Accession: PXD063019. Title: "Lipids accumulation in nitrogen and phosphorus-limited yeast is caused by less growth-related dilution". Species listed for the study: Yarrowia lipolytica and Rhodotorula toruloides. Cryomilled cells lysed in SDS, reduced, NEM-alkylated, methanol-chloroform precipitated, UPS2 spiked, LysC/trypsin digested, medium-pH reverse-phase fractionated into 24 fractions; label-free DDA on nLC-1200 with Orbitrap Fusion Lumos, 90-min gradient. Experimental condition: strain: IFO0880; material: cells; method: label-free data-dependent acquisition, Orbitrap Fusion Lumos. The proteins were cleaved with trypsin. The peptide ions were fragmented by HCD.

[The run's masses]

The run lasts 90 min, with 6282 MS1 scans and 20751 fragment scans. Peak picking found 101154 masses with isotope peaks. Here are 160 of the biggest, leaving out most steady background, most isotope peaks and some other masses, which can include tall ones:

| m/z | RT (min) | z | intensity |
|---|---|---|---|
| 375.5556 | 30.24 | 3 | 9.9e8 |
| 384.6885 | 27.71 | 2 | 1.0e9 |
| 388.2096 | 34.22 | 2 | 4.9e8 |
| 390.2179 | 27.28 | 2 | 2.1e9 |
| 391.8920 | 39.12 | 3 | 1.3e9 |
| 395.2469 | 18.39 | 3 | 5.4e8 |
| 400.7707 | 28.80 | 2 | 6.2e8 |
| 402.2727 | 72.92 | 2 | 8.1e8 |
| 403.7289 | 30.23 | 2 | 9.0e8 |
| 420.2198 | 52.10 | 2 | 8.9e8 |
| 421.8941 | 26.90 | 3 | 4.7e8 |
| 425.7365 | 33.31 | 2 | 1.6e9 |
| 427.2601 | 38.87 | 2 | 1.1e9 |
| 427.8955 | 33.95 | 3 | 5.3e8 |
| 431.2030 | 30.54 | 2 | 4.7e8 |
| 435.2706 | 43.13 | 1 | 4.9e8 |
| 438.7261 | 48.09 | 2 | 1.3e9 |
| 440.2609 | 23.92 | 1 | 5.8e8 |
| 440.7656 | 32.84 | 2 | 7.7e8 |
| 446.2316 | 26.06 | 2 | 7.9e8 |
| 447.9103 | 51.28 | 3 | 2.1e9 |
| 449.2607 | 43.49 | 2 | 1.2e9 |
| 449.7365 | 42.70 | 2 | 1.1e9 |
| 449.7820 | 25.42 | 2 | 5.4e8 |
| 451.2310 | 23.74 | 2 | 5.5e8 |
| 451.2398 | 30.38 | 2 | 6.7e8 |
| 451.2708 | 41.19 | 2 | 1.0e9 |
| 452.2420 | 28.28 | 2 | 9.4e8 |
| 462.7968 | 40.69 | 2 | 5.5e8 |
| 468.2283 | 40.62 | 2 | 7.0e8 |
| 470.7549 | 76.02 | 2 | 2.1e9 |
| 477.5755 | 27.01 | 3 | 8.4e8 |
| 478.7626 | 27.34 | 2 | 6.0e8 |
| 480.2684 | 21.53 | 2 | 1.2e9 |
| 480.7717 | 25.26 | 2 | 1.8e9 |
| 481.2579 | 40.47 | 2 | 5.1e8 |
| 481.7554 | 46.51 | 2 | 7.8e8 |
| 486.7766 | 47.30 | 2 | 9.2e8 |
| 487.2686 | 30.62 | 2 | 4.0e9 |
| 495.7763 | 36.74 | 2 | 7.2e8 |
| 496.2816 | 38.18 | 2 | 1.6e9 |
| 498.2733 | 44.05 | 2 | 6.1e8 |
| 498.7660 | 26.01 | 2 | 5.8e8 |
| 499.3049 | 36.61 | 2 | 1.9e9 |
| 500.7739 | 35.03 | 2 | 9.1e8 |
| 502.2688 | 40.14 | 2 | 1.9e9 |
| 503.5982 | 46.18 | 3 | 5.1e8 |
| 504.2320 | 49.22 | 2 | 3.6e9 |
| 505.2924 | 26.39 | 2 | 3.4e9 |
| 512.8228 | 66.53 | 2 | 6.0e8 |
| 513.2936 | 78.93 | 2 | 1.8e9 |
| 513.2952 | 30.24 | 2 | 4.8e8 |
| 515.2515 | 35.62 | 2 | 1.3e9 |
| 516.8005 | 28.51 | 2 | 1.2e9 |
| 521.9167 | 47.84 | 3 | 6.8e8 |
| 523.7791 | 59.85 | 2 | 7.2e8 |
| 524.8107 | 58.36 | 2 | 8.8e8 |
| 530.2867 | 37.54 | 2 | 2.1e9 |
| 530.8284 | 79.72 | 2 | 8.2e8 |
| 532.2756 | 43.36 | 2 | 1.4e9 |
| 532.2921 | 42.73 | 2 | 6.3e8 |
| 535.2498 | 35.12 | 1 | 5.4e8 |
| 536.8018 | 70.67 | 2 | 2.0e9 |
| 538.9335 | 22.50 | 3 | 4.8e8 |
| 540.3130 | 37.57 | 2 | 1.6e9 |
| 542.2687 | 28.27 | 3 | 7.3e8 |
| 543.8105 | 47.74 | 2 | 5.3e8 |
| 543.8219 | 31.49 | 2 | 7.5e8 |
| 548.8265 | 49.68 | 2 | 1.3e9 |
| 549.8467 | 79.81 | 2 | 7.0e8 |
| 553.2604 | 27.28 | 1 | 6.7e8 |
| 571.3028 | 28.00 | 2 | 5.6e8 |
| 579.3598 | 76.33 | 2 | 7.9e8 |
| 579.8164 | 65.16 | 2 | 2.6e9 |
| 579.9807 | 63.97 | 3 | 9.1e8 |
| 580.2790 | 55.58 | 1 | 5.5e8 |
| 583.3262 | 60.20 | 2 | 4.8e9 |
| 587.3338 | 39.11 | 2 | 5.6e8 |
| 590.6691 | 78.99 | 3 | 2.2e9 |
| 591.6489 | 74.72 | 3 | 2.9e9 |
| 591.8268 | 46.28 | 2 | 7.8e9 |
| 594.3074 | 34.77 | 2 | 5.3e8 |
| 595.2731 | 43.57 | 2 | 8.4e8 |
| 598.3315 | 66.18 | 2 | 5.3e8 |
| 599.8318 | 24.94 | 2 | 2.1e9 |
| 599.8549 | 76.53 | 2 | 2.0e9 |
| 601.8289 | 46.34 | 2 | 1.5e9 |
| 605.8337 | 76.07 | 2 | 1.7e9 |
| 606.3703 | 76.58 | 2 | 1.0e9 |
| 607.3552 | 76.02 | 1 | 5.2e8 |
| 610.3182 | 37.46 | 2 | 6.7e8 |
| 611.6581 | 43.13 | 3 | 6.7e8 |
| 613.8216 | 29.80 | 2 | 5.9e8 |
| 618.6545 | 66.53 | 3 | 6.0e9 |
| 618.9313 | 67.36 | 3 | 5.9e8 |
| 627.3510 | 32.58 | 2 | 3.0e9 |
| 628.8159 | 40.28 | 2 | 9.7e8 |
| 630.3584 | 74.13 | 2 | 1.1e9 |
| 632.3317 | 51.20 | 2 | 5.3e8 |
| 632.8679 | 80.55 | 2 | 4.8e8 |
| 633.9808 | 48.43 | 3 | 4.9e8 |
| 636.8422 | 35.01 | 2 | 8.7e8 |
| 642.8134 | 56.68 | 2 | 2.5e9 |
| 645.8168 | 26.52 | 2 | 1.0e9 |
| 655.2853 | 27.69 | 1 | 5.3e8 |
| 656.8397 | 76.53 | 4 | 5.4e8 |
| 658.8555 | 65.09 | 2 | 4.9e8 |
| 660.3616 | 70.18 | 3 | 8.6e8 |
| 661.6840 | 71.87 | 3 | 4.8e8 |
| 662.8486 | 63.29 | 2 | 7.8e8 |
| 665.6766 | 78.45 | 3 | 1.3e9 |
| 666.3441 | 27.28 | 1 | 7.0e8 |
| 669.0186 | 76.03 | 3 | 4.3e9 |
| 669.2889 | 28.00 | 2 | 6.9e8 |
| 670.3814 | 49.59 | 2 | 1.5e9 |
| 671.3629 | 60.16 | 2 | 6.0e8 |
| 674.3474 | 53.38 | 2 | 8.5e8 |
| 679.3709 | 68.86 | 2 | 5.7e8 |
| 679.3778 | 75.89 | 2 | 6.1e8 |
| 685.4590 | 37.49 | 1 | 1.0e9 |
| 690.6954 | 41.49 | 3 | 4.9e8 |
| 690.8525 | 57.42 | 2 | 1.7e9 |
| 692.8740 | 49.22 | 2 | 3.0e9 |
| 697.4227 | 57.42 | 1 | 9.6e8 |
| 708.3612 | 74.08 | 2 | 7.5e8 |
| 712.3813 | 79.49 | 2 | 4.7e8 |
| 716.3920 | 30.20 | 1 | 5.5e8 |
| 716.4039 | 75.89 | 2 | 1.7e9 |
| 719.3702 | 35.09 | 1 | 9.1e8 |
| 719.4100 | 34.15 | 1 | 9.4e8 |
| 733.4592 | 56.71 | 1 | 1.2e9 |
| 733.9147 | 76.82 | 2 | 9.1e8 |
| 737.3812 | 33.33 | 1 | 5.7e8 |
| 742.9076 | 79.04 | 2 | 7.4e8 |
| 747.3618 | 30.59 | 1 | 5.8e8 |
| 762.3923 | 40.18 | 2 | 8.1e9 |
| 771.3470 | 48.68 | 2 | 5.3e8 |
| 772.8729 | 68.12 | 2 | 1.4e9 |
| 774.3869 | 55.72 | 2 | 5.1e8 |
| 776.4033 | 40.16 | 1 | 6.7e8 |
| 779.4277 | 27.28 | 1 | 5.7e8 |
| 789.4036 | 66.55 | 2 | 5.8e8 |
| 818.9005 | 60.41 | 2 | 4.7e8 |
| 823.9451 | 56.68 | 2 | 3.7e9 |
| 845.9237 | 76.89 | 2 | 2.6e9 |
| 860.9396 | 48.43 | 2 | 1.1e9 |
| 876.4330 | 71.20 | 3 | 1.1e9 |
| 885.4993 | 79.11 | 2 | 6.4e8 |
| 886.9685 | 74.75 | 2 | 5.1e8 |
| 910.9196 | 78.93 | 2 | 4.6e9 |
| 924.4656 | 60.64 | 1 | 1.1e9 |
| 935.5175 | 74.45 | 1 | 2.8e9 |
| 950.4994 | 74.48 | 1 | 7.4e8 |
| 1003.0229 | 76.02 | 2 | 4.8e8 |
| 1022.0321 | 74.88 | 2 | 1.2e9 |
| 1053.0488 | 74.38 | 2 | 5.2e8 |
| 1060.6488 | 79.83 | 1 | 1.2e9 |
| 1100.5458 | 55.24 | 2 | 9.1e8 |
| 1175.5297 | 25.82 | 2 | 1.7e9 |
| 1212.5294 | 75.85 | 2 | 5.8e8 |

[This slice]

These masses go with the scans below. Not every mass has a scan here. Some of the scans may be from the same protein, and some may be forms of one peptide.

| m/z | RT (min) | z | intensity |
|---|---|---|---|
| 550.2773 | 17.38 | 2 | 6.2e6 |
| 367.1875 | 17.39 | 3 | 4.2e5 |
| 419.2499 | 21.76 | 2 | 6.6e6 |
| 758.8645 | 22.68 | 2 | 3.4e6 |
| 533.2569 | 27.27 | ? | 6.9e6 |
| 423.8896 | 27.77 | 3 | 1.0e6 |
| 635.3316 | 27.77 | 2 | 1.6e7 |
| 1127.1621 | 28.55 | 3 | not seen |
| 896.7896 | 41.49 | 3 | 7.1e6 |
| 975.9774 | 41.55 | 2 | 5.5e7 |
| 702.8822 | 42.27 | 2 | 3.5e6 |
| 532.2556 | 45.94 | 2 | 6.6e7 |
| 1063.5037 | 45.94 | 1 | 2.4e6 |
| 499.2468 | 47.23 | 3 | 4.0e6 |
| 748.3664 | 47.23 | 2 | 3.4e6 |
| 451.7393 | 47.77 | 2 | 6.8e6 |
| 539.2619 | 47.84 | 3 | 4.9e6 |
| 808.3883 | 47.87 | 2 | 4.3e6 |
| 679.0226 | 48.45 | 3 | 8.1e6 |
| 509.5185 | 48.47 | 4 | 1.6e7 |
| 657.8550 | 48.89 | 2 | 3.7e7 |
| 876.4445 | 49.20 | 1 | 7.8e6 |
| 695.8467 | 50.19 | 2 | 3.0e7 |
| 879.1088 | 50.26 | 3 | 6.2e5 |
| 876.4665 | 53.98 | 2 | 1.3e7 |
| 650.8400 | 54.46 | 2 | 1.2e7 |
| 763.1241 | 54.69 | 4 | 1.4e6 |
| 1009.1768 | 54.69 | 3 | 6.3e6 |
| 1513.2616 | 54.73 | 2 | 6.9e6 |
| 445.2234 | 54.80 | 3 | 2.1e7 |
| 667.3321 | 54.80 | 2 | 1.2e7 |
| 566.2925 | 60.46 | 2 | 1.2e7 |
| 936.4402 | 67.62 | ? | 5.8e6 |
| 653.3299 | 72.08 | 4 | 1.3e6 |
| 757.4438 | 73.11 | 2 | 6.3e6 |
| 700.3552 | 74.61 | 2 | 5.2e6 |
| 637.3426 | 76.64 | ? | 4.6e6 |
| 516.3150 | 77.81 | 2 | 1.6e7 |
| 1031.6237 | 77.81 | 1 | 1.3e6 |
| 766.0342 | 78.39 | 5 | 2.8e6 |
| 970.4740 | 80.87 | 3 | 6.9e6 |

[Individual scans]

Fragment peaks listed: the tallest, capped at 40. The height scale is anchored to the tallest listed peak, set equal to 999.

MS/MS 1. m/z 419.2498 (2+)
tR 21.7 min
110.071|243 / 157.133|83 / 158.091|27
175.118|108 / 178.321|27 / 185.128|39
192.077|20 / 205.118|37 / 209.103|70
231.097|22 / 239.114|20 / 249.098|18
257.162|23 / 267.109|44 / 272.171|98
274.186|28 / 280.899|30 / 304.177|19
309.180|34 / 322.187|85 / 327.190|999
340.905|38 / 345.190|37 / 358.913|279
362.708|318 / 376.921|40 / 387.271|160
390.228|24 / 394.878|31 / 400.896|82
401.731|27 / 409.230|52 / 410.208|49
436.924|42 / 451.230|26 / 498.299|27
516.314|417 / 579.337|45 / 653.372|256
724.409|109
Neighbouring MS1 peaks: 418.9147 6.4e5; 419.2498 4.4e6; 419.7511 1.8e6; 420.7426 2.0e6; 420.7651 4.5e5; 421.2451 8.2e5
Assignment: LAHELVR
Match confidence: good, 95%
Fragment ions:
110.071: imm. H
157.133: a2
158.091: y1-NH3
175.118: y1
185.128: b2
209.103: int. AH
239.114: int. HE-CO
249.098: int. HE-H2O
257.162: y2-NH3
267.109: int. HE
274.186: y2
304.177: b3-H2O
322.187: b3
327.190: y5++
362.708: y6++
387.271: y3
451.230: b4
498.299: y4-H2O
516.314: y4
653.372: y5
724.409: y6

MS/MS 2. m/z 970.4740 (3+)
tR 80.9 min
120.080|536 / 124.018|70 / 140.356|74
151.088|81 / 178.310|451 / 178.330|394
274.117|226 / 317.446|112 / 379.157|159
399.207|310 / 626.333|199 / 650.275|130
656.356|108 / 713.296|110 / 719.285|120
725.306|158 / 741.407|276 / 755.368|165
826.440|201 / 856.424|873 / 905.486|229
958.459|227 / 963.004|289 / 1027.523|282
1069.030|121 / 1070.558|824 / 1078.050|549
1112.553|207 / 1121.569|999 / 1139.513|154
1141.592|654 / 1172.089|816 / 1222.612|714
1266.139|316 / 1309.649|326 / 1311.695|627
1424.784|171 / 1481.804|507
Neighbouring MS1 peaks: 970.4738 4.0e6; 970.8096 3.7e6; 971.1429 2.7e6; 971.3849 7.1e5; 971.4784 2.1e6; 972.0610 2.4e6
Assignment: GSFSSTTSTEDGTGIGLGLATITENLHSR
Match confidence: firm, 99%
Fragment ions:
120.080: imm. F
274.117: b3-H2O
379.157: b4
399.207: y3
626.333: y5
650.275: b7-H2O
656.356: y12++
741.407: y14++
755.368: y6
856.424: y7
905.486: y18++
963.004: y19++
1027.523: y20++
1069.030: y21-H2O++
1070.558: y9
1078.050: y21++
1112.553: y22-H2O++
1121.569: y22++
1141.592: y10
1172.089: y23++
1222.612: y24++
1266.139: y25++
1309.649: y26++
1311.695: y12
1424.784: y13
1481.804: y14

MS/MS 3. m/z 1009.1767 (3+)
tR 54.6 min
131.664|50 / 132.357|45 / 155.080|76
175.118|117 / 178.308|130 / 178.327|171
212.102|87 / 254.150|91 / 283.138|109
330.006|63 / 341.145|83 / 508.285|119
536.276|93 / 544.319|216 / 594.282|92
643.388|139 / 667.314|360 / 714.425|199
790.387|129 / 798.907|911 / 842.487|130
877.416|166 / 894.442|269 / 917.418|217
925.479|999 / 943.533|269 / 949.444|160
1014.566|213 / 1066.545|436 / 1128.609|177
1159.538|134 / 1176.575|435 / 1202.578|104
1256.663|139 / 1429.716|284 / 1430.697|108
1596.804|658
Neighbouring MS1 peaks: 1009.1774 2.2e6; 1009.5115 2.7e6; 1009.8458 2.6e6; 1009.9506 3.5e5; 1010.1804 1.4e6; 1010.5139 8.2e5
Assignment: QVPQQGQQPGGAPGVPNEQNATQAVQQLR
Match confidence: good, 90%
Fragment ions:
155.080: int. PG
175.118: y1
212.102: int. PN
254.150: int. PGV
283.138: int. QPG
341.145: int. PNE
544.319: y4
643.388: y5
667.314: int. PQQGQQ
714.425: y6
790.387: y14-NH3++
798.907: y14++
842.487: y7
877.416: b8-NH3
894.442: b8
925.479: y17++
943.533: y8
1014.566: y9
1066.545: y21++
1128.609: y10
1159.538: b12-NH3
1176.575: b12
1256.663: y11
1429.716: b15
1596.804: y14

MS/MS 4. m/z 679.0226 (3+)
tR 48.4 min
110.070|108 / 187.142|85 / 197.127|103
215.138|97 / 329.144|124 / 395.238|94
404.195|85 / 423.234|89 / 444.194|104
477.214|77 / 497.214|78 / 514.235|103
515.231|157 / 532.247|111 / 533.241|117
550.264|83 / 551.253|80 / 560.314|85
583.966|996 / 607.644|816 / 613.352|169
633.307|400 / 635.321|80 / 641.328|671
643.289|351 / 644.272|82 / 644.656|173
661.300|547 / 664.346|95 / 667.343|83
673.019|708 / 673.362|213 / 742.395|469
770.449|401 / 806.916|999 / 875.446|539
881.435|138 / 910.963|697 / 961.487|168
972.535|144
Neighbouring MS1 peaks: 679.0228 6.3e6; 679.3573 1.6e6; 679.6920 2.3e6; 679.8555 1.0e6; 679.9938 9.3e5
Assignment: LTAHEEEALRDPLGTGAVR
Match confidence: firm, 99%
Fragment ions:
110.070: imm. H
187.142: a2
197.127: b2-H2O
215.138: b2
395.238: a4
423.234: b4
560.314: y6
583.966: y16+++
607.644: y17+++
613.352: y12++
633.307: b11++
641.328: y18+++
673.019: prec-H2O+++
742.395: y14++
770.449: y8
806.916: y15++
875.446: y16++
881.435: b17++
910.963: y17++
961.487: y18++

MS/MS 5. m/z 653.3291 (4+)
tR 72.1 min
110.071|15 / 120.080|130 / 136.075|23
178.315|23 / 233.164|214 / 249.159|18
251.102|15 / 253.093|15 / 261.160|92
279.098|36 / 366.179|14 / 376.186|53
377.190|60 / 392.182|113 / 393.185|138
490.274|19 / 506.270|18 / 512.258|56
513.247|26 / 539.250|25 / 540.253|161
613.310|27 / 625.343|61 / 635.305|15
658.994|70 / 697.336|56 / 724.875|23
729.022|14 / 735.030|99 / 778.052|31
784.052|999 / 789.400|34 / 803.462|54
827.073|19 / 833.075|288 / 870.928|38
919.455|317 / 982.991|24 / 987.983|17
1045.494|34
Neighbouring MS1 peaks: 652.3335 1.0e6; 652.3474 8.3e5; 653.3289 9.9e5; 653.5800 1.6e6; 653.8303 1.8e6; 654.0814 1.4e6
Assignment: LFFLDHPYEAYRPTTLVENER
Match confidence: firm, 99%
Fragment ions:
110.071: imm. H
120.080: imm. F
136.075: imm. Y
233.164: a2
253.093: int. DH
261.160: b2
366.179: int. LDH
376.186: int. FLD
513.247: int. FLDH
613.310: y15+++
658.994: y16+++
697.336: y17+++
724.875: y12++
735.030: y18+++
784.052: y19+++
789.400: y13++
833.075: y20+++
870.928: y14++
919.455: y15++
982.991: b16++
987.983: y16++
1045.494: y17++

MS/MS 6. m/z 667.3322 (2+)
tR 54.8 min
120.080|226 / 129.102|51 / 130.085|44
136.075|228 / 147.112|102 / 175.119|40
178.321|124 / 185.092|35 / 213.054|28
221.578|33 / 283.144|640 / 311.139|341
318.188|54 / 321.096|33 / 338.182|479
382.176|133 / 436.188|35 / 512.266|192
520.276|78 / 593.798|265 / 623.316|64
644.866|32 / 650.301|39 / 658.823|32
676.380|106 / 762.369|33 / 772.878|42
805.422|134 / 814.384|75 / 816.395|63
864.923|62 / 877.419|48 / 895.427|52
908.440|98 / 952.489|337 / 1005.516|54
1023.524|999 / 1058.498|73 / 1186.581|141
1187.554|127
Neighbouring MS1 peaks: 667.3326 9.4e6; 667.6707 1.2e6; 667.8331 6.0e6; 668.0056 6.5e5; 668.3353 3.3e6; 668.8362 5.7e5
Assignment: FYAFERPFEK
Match confidence: firm, 99%
Fragment ions:
120.080: imm. F
129.102: y1-H2O
130.085: y1-NH3
136.075: imm. Y
147.112: y1
283.144: a2
311.139: b2
382.176: b3
512.266: y8++
520.276: y4
593.798: y9++
658.823: prec-NH3++
676.380: y5
805.422: y6
814.384: b6
952.489: y7
1005.516: y8-H2O
1023.524: y8
1058.498: b8
1186.581: y9
1187.554: b9

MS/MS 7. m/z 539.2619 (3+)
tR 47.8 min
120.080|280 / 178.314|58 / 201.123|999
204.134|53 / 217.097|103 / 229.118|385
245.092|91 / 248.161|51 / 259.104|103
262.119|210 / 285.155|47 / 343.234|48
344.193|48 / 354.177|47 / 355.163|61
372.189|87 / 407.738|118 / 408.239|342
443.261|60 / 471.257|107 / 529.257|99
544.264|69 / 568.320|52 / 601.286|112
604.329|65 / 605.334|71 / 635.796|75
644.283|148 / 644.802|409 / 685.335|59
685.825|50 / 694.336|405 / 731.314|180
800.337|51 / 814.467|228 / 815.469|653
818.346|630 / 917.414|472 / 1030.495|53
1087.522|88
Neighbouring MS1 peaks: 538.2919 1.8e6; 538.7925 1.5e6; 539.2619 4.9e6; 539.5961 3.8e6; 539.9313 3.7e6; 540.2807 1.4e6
Assignment: DLVSNGLVSSDGMHGK
Match confidence: firm, 99%
Fragment ions:
201.123: a2
204.134: y2
229.118: b2
259.104: int. SNG
285.155: int. NGL
372.189: int. SNGL
529.257: b5
544.264: y11++
601.286: y12++
635.796: y13-H2O++
644.283: y6
644.802: y13++
685.335: y14-H2O++
685.825: y14-NH3++
694.336: y14++
731.314: y7
800.337: y8-H2O
818.346: y8
917.414: y9
1030.495: y10
1087.522: b11

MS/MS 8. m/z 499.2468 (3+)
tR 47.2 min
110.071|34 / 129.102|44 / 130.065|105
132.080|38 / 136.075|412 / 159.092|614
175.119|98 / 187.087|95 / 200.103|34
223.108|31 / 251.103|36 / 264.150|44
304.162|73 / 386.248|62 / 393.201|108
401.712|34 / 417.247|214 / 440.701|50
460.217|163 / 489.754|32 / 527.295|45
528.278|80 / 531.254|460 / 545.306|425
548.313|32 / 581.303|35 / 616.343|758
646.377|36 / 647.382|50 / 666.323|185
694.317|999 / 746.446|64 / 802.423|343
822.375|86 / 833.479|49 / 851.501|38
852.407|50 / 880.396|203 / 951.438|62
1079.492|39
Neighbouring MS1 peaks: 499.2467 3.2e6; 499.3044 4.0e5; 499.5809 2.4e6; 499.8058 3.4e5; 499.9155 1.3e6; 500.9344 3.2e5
Assignment: RTSDAYWAQLER
Match confidence: firm, 99%
Fragment ions:
136.075: imm. Y
159.092: imm. W
175.119: y1
200.103: int. AQ
264.150: y4-H2O++
304.162: y2
393.201: y6-NH3++
401.712: y6++
417.247: y3
440.701: b7++
460.217: b4
527.295: y4-H2O
528.278: y4-NH3
531.254: b5
545.306: y4
616.343: y5
666.323: a6
694.317: b6
802.423: y6
852.407: a7
880.396: b7
951.438: b8
1079.492: b9

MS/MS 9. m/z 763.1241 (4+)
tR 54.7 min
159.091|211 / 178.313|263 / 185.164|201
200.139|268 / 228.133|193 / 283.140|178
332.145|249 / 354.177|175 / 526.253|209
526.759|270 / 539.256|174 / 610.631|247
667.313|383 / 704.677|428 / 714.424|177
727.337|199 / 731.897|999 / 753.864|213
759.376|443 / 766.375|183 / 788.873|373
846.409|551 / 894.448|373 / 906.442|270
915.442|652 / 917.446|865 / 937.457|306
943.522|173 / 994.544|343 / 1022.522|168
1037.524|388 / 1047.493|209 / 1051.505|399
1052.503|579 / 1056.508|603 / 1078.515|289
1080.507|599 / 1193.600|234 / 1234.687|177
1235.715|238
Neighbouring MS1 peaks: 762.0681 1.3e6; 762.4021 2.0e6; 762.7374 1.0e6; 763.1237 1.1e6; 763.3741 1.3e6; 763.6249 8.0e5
Assignment: QVPQQGQQPGGAPGVPNEQNATQAVQQLR and an aluminium ion in place of three protons (+23.958 Da), position not fixed by the fragments
Match confidence: tentative, 40%
Fragment ions:
200.139: a2
228.133: b2
714.424: y6
766.375: b7
894.448: b8
937.457: y17++
943.522: y8
1078.515: y21++

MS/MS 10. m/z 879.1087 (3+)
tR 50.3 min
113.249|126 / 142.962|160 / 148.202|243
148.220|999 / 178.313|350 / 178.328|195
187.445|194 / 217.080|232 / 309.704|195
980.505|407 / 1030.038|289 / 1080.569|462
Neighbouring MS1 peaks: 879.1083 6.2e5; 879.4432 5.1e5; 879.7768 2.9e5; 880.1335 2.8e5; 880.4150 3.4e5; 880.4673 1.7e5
Assignment: SESTATVNSTQSNRTPDASLQTVLK
Match confidence: tentative, 60%
Fragment ions:
217.080: b2
980.505: y18++
1030.038: y19++
1080.569: y20++

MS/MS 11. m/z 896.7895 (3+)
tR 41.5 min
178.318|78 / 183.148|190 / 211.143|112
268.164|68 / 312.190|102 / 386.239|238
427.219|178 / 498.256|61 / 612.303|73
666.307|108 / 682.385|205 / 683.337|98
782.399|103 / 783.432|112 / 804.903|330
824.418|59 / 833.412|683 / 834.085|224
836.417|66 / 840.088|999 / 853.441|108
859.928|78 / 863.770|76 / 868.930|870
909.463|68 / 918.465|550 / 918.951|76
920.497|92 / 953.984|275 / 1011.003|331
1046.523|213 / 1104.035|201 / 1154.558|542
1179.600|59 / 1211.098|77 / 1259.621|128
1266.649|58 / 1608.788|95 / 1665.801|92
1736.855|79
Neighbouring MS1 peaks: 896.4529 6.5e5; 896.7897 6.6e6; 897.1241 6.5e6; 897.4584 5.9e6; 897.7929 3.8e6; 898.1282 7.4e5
Assignment: VAPITDANAVAGPSGTSTSAHTPAQPAAK
Match confidence: firm, 99%
Fragment ions:
183.148: int. PI-CO
211.143: int. PI
268.164: b3
312.190: int. PIT
386.239: y4
427.219: int. PITD
498.256: int. PITDA
682.385: y7
782.399: b8
783.432: y8
804.903: y17++
833.412: y18++
836.417: b9-NH3
840.088: y27+++
853.441: b9
859.928: y19-H2O++
863.770: y28+++
868.930: y19++
909.463: y20-H2O++
918.465: y20++
920.497: y9
953.984: y21++
1011.003: y22++
1046.523: y23++
1104.035: y24++
1154.558: y25++
1179.600: y12
1211.098: y26++
1259.621: y27++
1266.649: y13
1608.788: y17
1665.801: y18
1736.855: y19

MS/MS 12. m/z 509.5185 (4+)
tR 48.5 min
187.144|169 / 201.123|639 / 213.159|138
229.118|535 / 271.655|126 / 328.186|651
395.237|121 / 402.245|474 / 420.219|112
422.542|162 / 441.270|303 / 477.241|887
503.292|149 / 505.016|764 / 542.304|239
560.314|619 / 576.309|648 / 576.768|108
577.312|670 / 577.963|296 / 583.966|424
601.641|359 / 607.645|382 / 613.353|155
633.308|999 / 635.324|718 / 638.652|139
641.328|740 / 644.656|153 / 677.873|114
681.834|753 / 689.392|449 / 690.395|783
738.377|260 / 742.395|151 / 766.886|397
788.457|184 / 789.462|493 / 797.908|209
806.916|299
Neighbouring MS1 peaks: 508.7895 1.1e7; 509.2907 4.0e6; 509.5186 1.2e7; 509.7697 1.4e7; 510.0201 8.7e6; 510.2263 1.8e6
The same neutral mass as scan 4, in a different charge state and at about the same time. Shared peaks include that scan's b11++, y6, y12++, y14++, y15++, y16+++, y17+++ and y18+++.
Assignment: LTAHEEEALRDPLGTGAVR
Match confidence: firm, 99%
Fragment ions:
187.144: a2
271.655: y6-H2O++
402.245: y4
422.542: b11+++
503.292: y5
505.016: prec-H2O++++
542.304: y6-H2O
560.314: y6
583.966: y16+++
607.645: y17+++
613.353: y12++
633.308: b11++
641.328: y18+++
677.873: y13++
681.834: b12++
738.377: b13++
742.395: y14++
766.886: b14++
797.908: y15-H2O++
806.916: y15++

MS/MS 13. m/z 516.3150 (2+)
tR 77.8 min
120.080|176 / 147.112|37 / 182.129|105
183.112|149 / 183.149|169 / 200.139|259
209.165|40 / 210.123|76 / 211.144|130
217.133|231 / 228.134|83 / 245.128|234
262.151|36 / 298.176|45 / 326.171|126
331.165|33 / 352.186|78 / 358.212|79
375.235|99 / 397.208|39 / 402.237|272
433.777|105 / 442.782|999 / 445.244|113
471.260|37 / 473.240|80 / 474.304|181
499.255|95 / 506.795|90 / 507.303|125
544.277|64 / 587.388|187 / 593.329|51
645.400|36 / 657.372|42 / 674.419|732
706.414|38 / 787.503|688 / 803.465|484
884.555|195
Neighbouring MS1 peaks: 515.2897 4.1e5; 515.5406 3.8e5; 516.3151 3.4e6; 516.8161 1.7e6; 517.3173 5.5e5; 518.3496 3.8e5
Assignment: FPLSLVLSR
Match confidence: firm, 98%
Fragment ions:
120.080: imm. F
183.149: int. PL-CO
211.144: int. PL
217.133: a2
245.128: b2
262.151: y2
298.176: int. PLS
358.212: b3
375.235: y3
433.777: y8-H2O++
442.782: y8++
445.244: b4
474.304: y4
587.388: y5
674.419: y6
787.503: y7
884.555: y8

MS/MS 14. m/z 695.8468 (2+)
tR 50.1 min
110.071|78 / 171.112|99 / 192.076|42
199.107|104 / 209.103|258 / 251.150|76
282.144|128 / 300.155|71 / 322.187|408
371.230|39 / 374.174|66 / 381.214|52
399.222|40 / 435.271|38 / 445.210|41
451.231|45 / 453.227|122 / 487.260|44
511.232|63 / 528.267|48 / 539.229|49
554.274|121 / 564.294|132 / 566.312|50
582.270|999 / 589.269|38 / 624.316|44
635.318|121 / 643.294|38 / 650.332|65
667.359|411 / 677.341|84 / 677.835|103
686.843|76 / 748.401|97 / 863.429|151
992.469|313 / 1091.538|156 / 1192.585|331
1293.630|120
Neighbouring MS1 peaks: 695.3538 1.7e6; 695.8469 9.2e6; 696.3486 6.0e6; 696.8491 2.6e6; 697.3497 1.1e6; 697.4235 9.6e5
Assignment: PTTVEDLASMQAK
Match confidence: firm, 99%
Fragment ions:
171.112: a2
199.107: b2
282.144: b3-H2O
300.155: b3
371.230: a4
381.214: b4-H2O
399.222: b4
528.267: b5
635.318: y6
643.294: b6
686.843: prec-H2O++
748.401: y7
863.429: y8
992.469: y9
1091.538: y10
1192.585: y11
1293.630: y12

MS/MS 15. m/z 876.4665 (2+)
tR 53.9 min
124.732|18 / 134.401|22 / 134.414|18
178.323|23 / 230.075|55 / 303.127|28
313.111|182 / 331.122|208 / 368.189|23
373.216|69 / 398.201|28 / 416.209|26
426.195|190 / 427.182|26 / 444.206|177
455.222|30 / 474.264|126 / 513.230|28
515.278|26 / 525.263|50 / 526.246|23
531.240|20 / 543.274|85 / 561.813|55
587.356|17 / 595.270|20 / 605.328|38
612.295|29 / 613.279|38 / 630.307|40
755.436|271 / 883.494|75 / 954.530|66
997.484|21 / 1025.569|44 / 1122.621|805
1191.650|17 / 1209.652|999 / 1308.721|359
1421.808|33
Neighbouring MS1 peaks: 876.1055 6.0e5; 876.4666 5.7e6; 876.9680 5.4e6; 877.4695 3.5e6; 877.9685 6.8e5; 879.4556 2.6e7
Assignment: DNTLVSPAAQPAITPTR
Match confidence: firm, 99%
Fragment ions:
230.075: b2
303.127: a3
313.111: b3-H2O
331.122: b3
368.189: int. PAAQ
373.216: y3
416.209: a4
426.195: b4-H2O
427.182: b4-NH3
444.206: b4
474.264: y4
515.278: a5
525.263: b5-H2O
526.246: b5-NH3
543.274: b5
561.813: y11++
605.328: y12++
612.295: b6-H2O
613.279: b6-NH3
630.307: b6
755.436: y7
883.494: y8
954.530: y9
997.484: b10
1025.569: y10
1122.621: y11
1191.650: y12-H2O
1209.652: y12
1308.721: y13
1421.808: y14

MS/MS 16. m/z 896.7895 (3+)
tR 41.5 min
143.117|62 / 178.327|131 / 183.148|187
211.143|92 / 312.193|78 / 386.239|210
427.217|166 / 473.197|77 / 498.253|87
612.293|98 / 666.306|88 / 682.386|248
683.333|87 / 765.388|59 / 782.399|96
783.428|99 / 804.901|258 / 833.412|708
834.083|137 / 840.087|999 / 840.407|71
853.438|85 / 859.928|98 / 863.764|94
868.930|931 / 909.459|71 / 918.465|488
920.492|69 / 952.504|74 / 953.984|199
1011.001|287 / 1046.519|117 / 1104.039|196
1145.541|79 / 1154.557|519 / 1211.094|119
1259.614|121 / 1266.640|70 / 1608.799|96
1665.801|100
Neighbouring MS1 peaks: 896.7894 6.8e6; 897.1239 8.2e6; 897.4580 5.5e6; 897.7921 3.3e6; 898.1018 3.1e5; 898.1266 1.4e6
Same precursor as scan 11 and at about the same time. The peaks in common include that scan's y22++, y23++, y24++, y25++, y26++, y27++, y27+++ and y28+++.
Assignment: VAPITDANAVAGPSGTSTSAHTPAQPAAK
Match confidence: firm, 99%
Fragment ions:
143.117: a2
183.148: int. PI-CO
211.143: int. PI
312.193: int. PIT
386.239: y4
427.217: int. PITD
498.253: int. PITDA
612.293: int. PITDAN
682.386: y7
782.399: b8
783.428: y8
804.901: y17++
833.412: y18++
840.087: y27+++
853.438: b9
859.928: y19-H2O++
863.764: y28+++
868.930: y19++
909.459: y20-H2O++
918.465: y20++
920.492: y9
952.504: b10
953.984: y21++
1011.001: y22++
1046.519: y23++
1104.039: y24++
1145.541: y25-H2O++
1154.557: y25++
1211.094: y26++
1259.614: y27++
1266.640: y13
1608.799: y17
1665.801: y18

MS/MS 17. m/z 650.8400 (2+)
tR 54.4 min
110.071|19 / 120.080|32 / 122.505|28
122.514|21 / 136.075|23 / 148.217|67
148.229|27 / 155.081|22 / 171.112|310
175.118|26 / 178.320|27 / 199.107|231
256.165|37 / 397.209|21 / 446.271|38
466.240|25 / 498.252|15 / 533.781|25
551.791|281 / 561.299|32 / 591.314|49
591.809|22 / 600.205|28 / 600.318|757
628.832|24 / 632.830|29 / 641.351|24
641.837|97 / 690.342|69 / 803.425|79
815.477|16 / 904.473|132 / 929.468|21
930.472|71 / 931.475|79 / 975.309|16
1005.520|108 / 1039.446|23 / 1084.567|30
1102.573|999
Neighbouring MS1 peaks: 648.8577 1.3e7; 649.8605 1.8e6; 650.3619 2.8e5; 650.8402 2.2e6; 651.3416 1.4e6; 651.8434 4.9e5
Assignment: TPPTTLEDALSR
Match confidence: firm, 99%
Fragment ions:
171.112: a2
175.118: y1
199.107: b2
397.209: b4
446.271: y4
498.252: b5
551.791: y10++
561.299: y5
591.314: y11-H2O++
591.809: y11-NH3++
600.318: y11++
641.837: prec-H2O++
690.342: y6
803.425: y7
904.473: y8
1005.520: y9
1084.567: y10-H2O
1102.573: y10

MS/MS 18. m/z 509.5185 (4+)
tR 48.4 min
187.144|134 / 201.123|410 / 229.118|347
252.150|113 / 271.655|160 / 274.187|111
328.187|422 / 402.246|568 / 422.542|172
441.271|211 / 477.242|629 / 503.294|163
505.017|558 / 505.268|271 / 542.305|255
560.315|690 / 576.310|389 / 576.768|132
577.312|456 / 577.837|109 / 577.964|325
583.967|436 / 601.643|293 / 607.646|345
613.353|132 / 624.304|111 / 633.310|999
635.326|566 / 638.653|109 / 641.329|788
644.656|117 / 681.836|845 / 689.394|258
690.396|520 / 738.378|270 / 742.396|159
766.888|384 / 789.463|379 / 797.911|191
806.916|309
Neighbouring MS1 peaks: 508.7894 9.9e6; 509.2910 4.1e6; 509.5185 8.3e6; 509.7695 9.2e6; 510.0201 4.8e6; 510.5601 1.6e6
Same precursor as scan 12 and at about the same time. Recurring here: that scan's y5, y6, y12++, y14++, y15++, y16+++, y17+++ and y18+++.
Assignment: LTAHEEEALRDPLGTGAVR
Match confidence: firm, 99%
Fragment ions:
187.144: a2
252.150: y5++
271.655: y6-H2O++
274.187: y2
402.246: y4
422.542: b11+++
503.294: y5
505.017: prec-H2O++++
505.268: prec-NH3++++
542.305: y6-H2O
560.315: y6
577.837: y11++
583.967: y16+++
607.646: y17+++
613.353: y12++
624.304: b11-H2O++
633.310: b11++
641.329: y18+++
681.836: b12++
738.378: b13++
742.396: y14++
766.888: b14++
797.911: y15-H2O++
806.916: y15++

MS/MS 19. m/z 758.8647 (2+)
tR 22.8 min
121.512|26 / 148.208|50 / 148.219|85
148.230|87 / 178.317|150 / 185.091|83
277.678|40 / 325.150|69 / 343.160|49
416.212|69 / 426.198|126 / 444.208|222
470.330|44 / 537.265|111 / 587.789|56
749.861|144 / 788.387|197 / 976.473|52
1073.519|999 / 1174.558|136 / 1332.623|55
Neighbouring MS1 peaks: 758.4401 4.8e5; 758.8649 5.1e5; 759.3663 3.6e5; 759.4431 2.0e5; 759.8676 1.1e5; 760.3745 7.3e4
Assignment: SPSATPSTPSASSSPR
Match confidence: good, 90%
Fragment ions:
185.091: b2
325.150: b4-H2O
343.160: b4
416.212: a5
426.198: b5-H2O
444.208: b5
537.265: y11++
587.789: y12++
749.861: prec-H2O++
788.387: y8
976.473: y10
1073.519: y11
1174.558: y12
1332.623: y14

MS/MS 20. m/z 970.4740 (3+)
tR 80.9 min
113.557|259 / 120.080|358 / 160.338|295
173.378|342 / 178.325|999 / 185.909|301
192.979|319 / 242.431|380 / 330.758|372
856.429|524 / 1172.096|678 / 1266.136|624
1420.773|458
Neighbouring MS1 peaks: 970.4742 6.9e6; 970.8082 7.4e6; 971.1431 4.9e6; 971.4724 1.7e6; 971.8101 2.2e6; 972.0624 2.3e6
The same precursor as scan 2 and at about the same time. Recurring here: that scan's y7, y23++ and y25++.
Assignment: GSFSSTTSTEDGTGIGLGLATITENLHSR
Match confidence: tentative, 60%
Fragment ions:
120.080: imm. F
856.429: y7
1172.096: y23++
1266.136: y25++

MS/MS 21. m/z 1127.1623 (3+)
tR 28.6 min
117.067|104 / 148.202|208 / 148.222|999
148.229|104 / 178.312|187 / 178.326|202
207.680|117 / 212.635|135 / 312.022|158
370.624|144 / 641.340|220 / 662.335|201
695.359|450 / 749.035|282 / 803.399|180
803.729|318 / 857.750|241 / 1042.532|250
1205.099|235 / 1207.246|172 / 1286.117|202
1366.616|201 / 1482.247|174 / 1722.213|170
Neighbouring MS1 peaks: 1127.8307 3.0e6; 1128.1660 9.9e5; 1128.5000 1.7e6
Assignment: unidentified

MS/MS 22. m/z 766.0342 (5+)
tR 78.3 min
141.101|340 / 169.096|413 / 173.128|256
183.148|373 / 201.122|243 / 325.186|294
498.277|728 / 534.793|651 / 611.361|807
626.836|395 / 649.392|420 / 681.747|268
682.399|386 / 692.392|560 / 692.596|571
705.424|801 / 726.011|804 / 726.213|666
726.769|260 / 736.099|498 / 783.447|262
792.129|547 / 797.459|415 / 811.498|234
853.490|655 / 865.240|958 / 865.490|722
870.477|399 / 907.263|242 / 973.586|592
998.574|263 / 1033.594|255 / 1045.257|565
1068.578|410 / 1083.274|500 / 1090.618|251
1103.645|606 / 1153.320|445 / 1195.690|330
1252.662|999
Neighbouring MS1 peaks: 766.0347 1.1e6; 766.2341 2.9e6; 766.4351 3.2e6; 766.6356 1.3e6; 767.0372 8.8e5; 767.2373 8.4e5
Assignment: LSPAPINPSALPVRPLRPLPINPYPSPTSTAISVHR
Match confidence: good, 90%
Fragment ions:
173.128: a2
201.122: b2
325.186: int. PIN
498.277: y4
534.793: y10++
611.361: y5
626.836: y12++
682.399: y6
726.011: y34^5
726.213: y34^5 M+1
783.447: y7
870.477: y8
1045.257: y29+++
1068.578: y10
1083.274: y30+++
1153.320: y32+++
1252.662: y12

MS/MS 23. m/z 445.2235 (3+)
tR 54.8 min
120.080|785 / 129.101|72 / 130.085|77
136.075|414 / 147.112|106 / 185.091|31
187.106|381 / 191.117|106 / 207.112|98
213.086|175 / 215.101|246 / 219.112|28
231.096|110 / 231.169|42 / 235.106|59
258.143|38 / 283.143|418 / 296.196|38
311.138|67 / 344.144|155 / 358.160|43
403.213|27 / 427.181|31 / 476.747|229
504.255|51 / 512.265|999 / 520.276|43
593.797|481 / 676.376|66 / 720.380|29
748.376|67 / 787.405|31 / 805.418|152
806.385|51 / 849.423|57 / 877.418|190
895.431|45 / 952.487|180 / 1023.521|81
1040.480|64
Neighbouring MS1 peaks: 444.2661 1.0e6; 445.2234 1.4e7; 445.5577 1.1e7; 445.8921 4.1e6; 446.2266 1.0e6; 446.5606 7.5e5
Same neutral mass as scan 6, in a different charge state and at about the same time. Recurring here: scan 6's y1, y4, y5, y6, y7, y8, y8++ and y9++.
Assignment: FYAFERPFEK
Match confidence: firm, 99%
Fragment ions:
120.080: imm. F
129.101: y1-H2O
130.085: y1-NH3
136.075: imm. Y
147.112: y1
191.117: int. AF-CO
207.112: int. YA-CO
219.112: int. AF
235.106: int. YA
258.143: y2-H2O
283.143: a2
311.138: b2
403.213: y6++
476.747: y7++
504.255: int. AFER
512.265: y8++
520.276: y4
593.797: y9++
676.376: y5
787.405: y6-H2O
805.418: y6
952.487: y7
1023.521: y8

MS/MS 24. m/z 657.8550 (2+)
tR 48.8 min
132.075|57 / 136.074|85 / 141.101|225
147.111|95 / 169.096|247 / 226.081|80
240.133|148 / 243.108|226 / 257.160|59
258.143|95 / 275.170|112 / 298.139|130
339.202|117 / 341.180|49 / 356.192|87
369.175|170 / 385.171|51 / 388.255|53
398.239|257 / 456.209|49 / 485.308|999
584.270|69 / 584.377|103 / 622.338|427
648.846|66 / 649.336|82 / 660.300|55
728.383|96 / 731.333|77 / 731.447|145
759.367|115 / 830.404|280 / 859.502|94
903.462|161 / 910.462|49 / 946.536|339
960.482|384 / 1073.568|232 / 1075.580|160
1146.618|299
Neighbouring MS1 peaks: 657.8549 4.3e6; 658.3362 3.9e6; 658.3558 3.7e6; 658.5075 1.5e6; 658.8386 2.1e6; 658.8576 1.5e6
Assignment: APAESQFVPLQK
Match confidence: firm, 99%
Fragment ions:
141.101: a2
147.111: y1
169.096: b2
240.133: b3
257.160: y2-H2O
258.143: y2-NH3
275.170: y2
298.139: int. PAE
339.202: int. PLQ
341.180: a4
369.175: b4
385.171: int. PAES
388.255: y3
456.209: b5
485.308: y4
584.270: b6
584.377: y5
622.338: y11++
648.846: prec-H2O++
649.336: prec-NH3++
660.300: int. PAESQF
731.333: b7
731.447: y6
830.404: b8
859.502: y7
946.536: y8
1075.580: y9
1146.618: y10

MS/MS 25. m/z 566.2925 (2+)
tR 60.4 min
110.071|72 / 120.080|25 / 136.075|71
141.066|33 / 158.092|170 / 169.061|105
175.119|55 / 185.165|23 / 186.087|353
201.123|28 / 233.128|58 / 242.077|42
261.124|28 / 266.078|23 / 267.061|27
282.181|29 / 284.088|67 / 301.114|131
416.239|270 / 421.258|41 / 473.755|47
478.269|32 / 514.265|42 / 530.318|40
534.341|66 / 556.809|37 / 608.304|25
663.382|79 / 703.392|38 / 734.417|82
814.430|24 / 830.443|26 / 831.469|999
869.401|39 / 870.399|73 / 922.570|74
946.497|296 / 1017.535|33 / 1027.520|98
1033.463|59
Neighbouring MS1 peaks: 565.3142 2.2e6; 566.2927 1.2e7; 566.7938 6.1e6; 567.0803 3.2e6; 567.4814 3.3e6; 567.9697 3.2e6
Assignment: NADPAELFVR
Match confidence: firm, 99%
Fragment ions:
120.080: imm. F
158.092: a2
169.061: b2-NH3
175.119: y1
186.087: b2
284.088: b3-NH3
301.114: b3
416.239: y7++
421.258: y3
473.755: y8++
534.341: y4
663.382: y5
734.417: y6
831.469: y7
946.497: y8
1017.535: y9

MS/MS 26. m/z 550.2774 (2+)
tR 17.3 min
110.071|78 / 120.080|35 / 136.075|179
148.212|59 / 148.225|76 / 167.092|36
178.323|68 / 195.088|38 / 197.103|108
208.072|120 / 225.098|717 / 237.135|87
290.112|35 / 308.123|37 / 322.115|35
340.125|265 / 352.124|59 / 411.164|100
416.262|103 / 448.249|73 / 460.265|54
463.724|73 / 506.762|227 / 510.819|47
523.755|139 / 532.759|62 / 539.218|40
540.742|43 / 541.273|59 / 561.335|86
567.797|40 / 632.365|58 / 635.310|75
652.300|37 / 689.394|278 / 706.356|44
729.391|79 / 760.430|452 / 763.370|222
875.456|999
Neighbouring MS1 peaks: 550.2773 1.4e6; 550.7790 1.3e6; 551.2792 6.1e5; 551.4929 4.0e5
Assignment: SHDAGALTTAR
Match confidence: firm, 99%
Fragment ions:
110.071: imm. H
197.103: a2
225.098: b2
322.115: b3-H2O
340.125: b3
411.164: b4
448.249: y4
506.762: y10++
539.218: b6
541.273: prec-H2O++
561.335: y5
632.365: y6
652.300: b7
689.394: y7
760.430: y8
875.456: y9

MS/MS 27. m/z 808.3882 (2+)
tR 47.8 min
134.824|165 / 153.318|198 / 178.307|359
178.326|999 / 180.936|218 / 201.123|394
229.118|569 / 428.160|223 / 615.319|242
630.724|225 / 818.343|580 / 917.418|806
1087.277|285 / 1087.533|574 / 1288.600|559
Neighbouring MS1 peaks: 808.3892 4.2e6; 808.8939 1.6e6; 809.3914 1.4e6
The same neutral mass as scan 7, at another charge and at about the same time. The peaks in common include scan 7's b2, b11, y8 and y9.
Assignment: DLVSNGLVSSDGMHGK
Match confidence: good, 90%
Fragment ions:
201.123: a2
229.118: b2
818.343: y8
917.418: y9
1087.533: b11
1288.600: y13

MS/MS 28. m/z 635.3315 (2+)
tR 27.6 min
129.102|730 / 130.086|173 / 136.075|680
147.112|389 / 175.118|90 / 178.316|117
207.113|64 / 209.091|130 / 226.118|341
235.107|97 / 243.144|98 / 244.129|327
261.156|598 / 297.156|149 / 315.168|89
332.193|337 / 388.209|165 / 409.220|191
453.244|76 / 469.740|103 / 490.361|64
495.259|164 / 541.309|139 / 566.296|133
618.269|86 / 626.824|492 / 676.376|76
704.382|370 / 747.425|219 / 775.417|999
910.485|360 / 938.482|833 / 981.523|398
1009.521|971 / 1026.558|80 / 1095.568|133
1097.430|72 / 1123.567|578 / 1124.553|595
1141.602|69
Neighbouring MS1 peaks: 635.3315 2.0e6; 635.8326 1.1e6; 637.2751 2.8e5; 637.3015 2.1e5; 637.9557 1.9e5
Assignment: RIEAAYAYANK
Match confidence: firm, 99%
Fragment ions:
129.102: y1-H2O
130.086: y1-NH3
136.075: imm. Y
147.112: y1
207.113: int. AY-CO
235.107: int. AY
244.129: y2-NH3
261.156: y2
315.168: y3-NH3
332.193: y3
388.209: b7++
453.244: b4-NH3
469.740: b8++
495.259: y4
541.309: b5
566.296: y5
626.824: prec-NH3++
676.376: a6
704.382: b6
775.417: b7
910.485: a8
938.482: b8
981.523: a9
1009.521: b9
1095.568: y10-H2O
1123.567: b10

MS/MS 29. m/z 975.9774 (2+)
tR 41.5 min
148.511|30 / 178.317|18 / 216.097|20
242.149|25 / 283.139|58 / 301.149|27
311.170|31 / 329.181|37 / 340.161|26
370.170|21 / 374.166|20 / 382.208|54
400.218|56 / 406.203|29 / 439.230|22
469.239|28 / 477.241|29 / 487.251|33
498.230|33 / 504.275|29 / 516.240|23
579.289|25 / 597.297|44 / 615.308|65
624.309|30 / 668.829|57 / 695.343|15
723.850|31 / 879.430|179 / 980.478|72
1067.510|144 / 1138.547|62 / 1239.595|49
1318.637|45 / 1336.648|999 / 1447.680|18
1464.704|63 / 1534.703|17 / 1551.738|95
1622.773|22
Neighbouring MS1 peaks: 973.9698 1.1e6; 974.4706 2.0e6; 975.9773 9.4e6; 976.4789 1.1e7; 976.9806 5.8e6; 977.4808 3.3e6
Assignment: AAVSASQPTASTPSAFASGSR
Match confidence: firm, 99%
Fragment ions:
216.097: int. SQ
242.149: b3
311.170: b4-H2O
329.181: b4
374.166: int. SASQ
382.208: b5-H2O
400.218: b5
406.203: y4
469.239: b6-H2O
477.241: y5
487.251: b6
597.297: b7-H2O
615.308: b7
624.309: y6
668.829: y14++
695.343: y7
723.850: y15-H2O++
879.430: y9
980.478: y10
1067.510: y11
1138.547: y12
1239.595: y13
1318.637: y14-H2O
1336.648: y14
1447.680: y15-NH3
1464.704: y15
1534.703: y16-NH3
1551.738: y16
1622.773: y17

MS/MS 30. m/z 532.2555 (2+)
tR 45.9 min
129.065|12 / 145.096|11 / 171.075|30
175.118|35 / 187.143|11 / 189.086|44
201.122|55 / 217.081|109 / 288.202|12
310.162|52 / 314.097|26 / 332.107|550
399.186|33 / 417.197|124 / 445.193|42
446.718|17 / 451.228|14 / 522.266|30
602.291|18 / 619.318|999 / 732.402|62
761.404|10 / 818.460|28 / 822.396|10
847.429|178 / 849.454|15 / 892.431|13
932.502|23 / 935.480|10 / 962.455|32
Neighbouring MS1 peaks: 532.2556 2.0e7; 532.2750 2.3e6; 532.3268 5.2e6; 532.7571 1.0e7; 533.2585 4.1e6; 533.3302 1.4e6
Assignment: TDDIPAFER
Match confidence: firm, 99%
Fragment ions:
175.118: y1
189.086: a2
217.081: b2
310.162: y5++
314.097: b3-H2O
332.107: b3
417.197: a4
445.193: b4
451.228: y3
522.266: y4
602.291: y5-NH3
619.318: y5
732.402: y6
847.429: y7
962.455: y8

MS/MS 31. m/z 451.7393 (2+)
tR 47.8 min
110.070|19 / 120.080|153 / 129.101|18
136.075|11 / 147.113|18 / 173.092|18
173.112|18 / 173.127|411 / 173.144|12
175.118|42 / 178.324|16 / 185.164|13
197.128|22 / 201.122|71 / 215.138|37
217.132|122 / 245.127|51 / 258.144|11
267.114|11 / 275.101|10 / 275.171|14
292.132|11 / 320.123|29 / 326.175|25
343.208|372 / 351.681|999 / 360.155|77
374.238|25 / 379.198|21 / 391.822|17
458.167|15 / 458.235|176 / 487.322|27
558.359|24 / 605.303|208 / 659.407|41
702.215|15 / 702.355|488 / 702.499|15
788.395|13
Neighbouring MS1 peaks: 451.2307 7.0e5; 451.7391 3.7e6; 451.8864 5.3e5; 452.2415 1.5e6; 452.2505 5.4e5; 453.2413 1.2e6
Assignment: SIPFDPAR
Match confidence: firm, 99%
Fragment ions:
120.080: imm. F
173.127: a2
175.118: y1
201.122: b2
217.132: int. PF-CO
245.127: int. PF
343.208: y3
351.681: y6++
360.155: int. PFD
458.235: y4
605.303: y5
702.355: y6

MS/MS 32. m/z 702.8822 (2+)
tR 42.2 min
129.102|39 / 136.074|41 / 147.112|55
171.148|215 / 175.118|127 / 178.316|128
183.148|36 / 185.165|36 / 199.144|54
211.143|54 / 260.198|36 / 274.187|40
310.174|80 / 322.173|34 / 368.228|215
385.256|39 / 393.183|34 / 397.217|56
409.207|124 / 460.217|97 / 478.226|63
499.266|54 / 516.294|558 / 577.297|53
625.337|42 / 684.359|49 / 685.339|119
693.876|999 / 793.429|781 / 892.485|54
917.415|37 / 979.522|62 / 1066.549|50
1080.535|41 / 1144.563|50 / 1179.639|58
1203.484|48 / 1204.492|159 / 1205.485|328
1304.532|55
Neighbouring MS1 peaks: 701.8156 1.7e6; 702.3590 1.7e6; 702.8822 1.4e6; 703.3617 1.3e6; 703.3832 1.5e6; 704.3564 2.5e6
Assignment: QPLSSVPAPANPAR
Match confidence: firm, 99%
Fragment ions:
175.118: y1
183.148: int. PL-CO
211.143: int. PL
322.173: b3-NH3
397.217: y8++
409.207: b4-NH3
625.337: y6
693.876: prec-H2O++
793.429: y8
892.485: y9
979.522: y10
1066.549: y11
1179.639: y12

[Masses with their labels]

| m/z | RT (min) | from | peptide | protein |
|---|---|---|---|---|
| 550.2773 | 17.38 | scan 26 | SHDAGALTTAR | Proteasome 26S subunit (A0A0K3CDM6) |
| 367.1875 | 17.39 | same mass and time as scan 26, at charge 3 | SHDAGALTTAR | Proteasome 26S subunit (A0A0K3CDM6) |
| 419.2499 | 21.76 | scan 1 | LAHELVR | BY PROTMAP: gi|647403223|emb|CDR49365.1| RHTO0S26e00276g1_1 [Rhodosporidium toruloides] (A0A0K3C9R7) |
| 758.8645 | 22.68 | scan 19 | SPSATPSTPSASSSPR | FGENESH: predicted gene_10.68 protein (A0A0K3CLR0) |
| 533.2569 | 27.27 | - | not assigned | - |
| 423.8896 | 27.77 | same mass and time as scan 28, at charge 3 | RIEAAYAYANK | FGENESH: predicted gene_10.68 protein (A0A0K3CLR0) |
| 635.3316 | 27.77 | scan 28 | RIEAAYAYANK | FGENESH: predicted gene_10.68 protein (A0A0K3CLR0) |
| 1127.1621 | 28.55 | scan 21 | not assigned | - |
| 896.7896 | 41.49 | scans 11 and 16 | VAPITDANAVAGPSGTSTSAHTPAQPAAK | FGENESH: predicted gene_6.502 protein (A0A0K3CDA4) |
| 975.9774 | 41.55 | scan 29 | AAVSASQPTASTPSAFASGSR | FGENESH: predicted gene_6.502 protein (A0A0K3CDA4) |
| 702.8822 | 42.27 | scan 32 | QPLSSVPAPANPAR | FGENESH: predicted gene_6.347 protein (A0A0K3CCT2) |
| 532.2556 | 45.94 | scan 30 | TDDIPAFER | Proteasome 26S subunit (A0A0K3CDM6) |
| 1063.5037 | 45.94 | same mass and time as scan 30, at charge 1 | TDDIPAFER | Proteasome 26S subunit (A0A0K3CDM6) |
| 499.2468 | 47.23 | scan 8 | RTSDAYWAQLER | FGENESH: predicted gene_6.502 protein (A0A0K3CDA4) |
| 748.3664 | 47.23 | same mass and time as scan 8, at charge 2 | RTSDAYWAQLER | FGENESH: predicted gene_6.502 protein (A0A0K3CDA4) |
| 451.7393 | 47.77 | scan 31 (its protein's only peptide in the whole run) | SIPFDPAR | Putative Phosphoadenylyl-sulfate reductase Thioredoxin (A0A0K3CRW2) (rests on one peptide) |
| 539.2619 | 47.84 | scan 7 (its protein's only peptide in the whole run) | DLVSNGLVSSDGMHGK | BY PROTMAP: gi|472582650|gb|EMS20328.1| glycoside hydrolase family 18 protein [Rhodosporidium toruloides NP11] gi|647399029|emb|CDR43393.1| RHTO0S08e01332g1_1 [Rhodosporidium toruloides] (A0A0K3CAX9) (rests on one peptide) |
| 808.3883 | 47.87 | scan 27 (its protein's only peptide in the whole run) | DLVSNGLVSSDGMHGK | BY PROTMAP: gi|472582650|gb|EMS20328.1| glycoside hydrolase family 18 protein [Rhodosporidium toruloides NP11] gi|647399029|emb|CDR43393.1| RHTO0S08e01332g1_1 [Rhodosporidium toruloides] (A0A0K3CAX9) (rests on one peptide) |
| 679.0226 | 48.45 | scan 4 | LTAHEEEALRDPLGTGAVR | Small ribosomal subunit protein mS23 (A0A0K3CA25) |
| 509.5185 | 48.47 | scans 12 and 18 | LTAHEEEALRDPLGTGAVR | Small ribosomal subunit protein mS23 (A0A0K3CA25) |
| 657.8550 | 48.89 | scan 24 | APAESQFVPLQK | FGENESH: predicted gene_6.502 protein (A0A0K3CDA4) |
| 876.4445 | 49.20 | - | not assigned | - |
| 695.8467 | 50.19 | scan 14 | PTTVEDLASMQAK | BY PROTMAP: gi|647403223|emb|CDR49365.1| RHTO0S26e00276g1_1 [Rhodosporidium toruloides] (A0A0K3C9R7) |
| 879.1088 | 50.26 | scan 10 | SESTATVNSTQSNRTPDASLQTVLK (uncertain) | FGENESH: predicted gene_6.347 protein (A0A0K3CCT2), if the peptide is right |
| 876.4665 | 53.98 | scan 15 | DNTLVSPAAQPAITPTR | FGENESH: predicted gene_6.347 protein (A0A0K3CCT2) |
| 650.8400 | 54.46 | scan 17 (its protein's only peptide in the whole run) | TPPTTLEDALSR | Uncharacterized protein (A0A2T0AAU1) (rests on one peptide) |
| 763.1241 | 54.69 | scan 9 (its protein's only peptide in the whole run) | QVPQQGQQPGGAPGVPNEQNATQAVQQLR with an aluminium ion in place of three protons (+23.958 Da) (unlocalised) (only a guess) | TBP-associated factor 12 (A0A0K3CNB7), if the peptide is right (rests on one peptide) |
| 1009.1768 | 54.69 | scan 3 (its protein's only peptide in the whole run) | QVPQQGQQPGGAPGVPNEQNATQAVQQLR | TBP-associated factor 12 (A0A0K3CNB7) (rests on one peptide) |
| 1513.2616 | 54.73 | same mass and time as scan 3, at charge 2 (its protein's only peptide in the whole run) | QVPQQGQQPGGAPGVPNEQNATQAVQQLR | TBP-associated factor 12 (A0A0K3CNB7) (rests on one peptide) |
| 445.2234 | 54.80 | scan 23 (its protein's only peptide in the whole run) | FYAFERPFEK | ATP-binding cassette transporter (A0A2T0ABQ6) (rests on one peptide) |
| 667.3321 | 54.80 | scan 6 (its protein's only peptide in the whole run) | FYAFERPFEK | ATP-binding cassette transporter (A0A2T0ABQ6) (rests on one peptide) |
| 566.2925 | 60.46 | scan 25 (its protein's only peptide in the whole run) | NADPAELFVR | non-specific serine/threonine protein kinase (A0A061ARQ1) (rests on one peptide) |
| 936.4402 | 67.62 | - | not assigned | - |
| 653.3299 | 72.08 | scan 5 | LFFLDHPYEAYRPTTLVENER | Small ribosomal subunit protein mS23 (A0A0K3CA25) |
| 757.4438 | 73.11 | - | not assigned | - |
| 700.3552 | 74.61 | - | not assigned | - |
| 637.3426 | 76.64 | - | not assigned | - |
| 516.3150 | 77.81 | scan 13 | FPLSLVLSR | FGENESH: predicted gene_10.68 protein (A0A0K3CLR0) |
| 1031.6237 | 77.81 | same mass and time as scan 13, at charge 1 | FPLSLVLSR | FGENESH: predicted gene_10.68 protein (A0A0K3CLR0) |
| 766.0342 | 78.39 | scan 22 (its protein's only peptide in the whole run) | LSPAPINPSALPVRPLRPLPINPYPSPTSTAISVHR | BY PROTMAP: gi|472585244|gb|EMS22810.1| peptidase cysteine/serine, trypsin-like protein [Rhodosporidium toruloides NP11] gi|647399986|emb|CDR45032.1| RHTO0S10e04324g1_1 [Rhodosporidium toruloides] (A0A0K3CG03) (rests on one peptide) |
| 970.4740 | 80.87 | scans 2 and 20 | GSFSSTTSTEDGTGIGLGLATITENLHSR | FGENESH: predicted gene_6.347 protein (A0A0K3CCT2) |

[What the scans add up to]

- Scans 1 and 14: 2 peptides of BY PROTMAP: gi|647403223|emb|CDR49365.1| RHTO0S26e00276g1_1 [Rhodosporidium toruloides] (FGENESH: predicted gene_4.141, A0A0K3C9R7). These scans cover residues 2-14 and 74-80 of its 880 residues.
- Scans 2, 15 and 32: 3 peptides of FGENESH: predicted gene_6.347 protein (FGENESH: predicted gene_6.347, A0A0K3CCT2). These scans cover residues 174-187 and 555-600 of its 1510 residues. Scans 10 and 20 may belong here too.
- Scans 4, 5, 12 and 18: 2 peptides of Small ribosomal subunit protein mS23 (FGENESH: predicted gene_2.537, A0A0K3CA25). These scans cover residues 85-103 and 134-154 of its 338 residues.
- Scans 8, 11, 16, 24 and 29: 4 peptides of FGENESH: predicted gene_6.502 protein (FGENESH: predicted gene_6.502, A0A0K3CDA4). These scans cover residues 461-489, 942-953, 1147-1158 and 1344-1364 of its 1516 residues.
- Scans 13, 19 and 28: 3 peptides of FGENESH: predicted gene_10.68 protein (FGENESH: predicted gene_10.68, A0A0K3CLR0). These scans cover residues 581-591, 738-746 and 1387-1402 of its 1880 residues.
- Scans 26 and 30: 2 peptides of Proteasome 26S subunit (FGENESH: predicted gene_5.108, A0A0K3CDM6). These scans cover residues 50-60 and 73-81 of its 294 residues.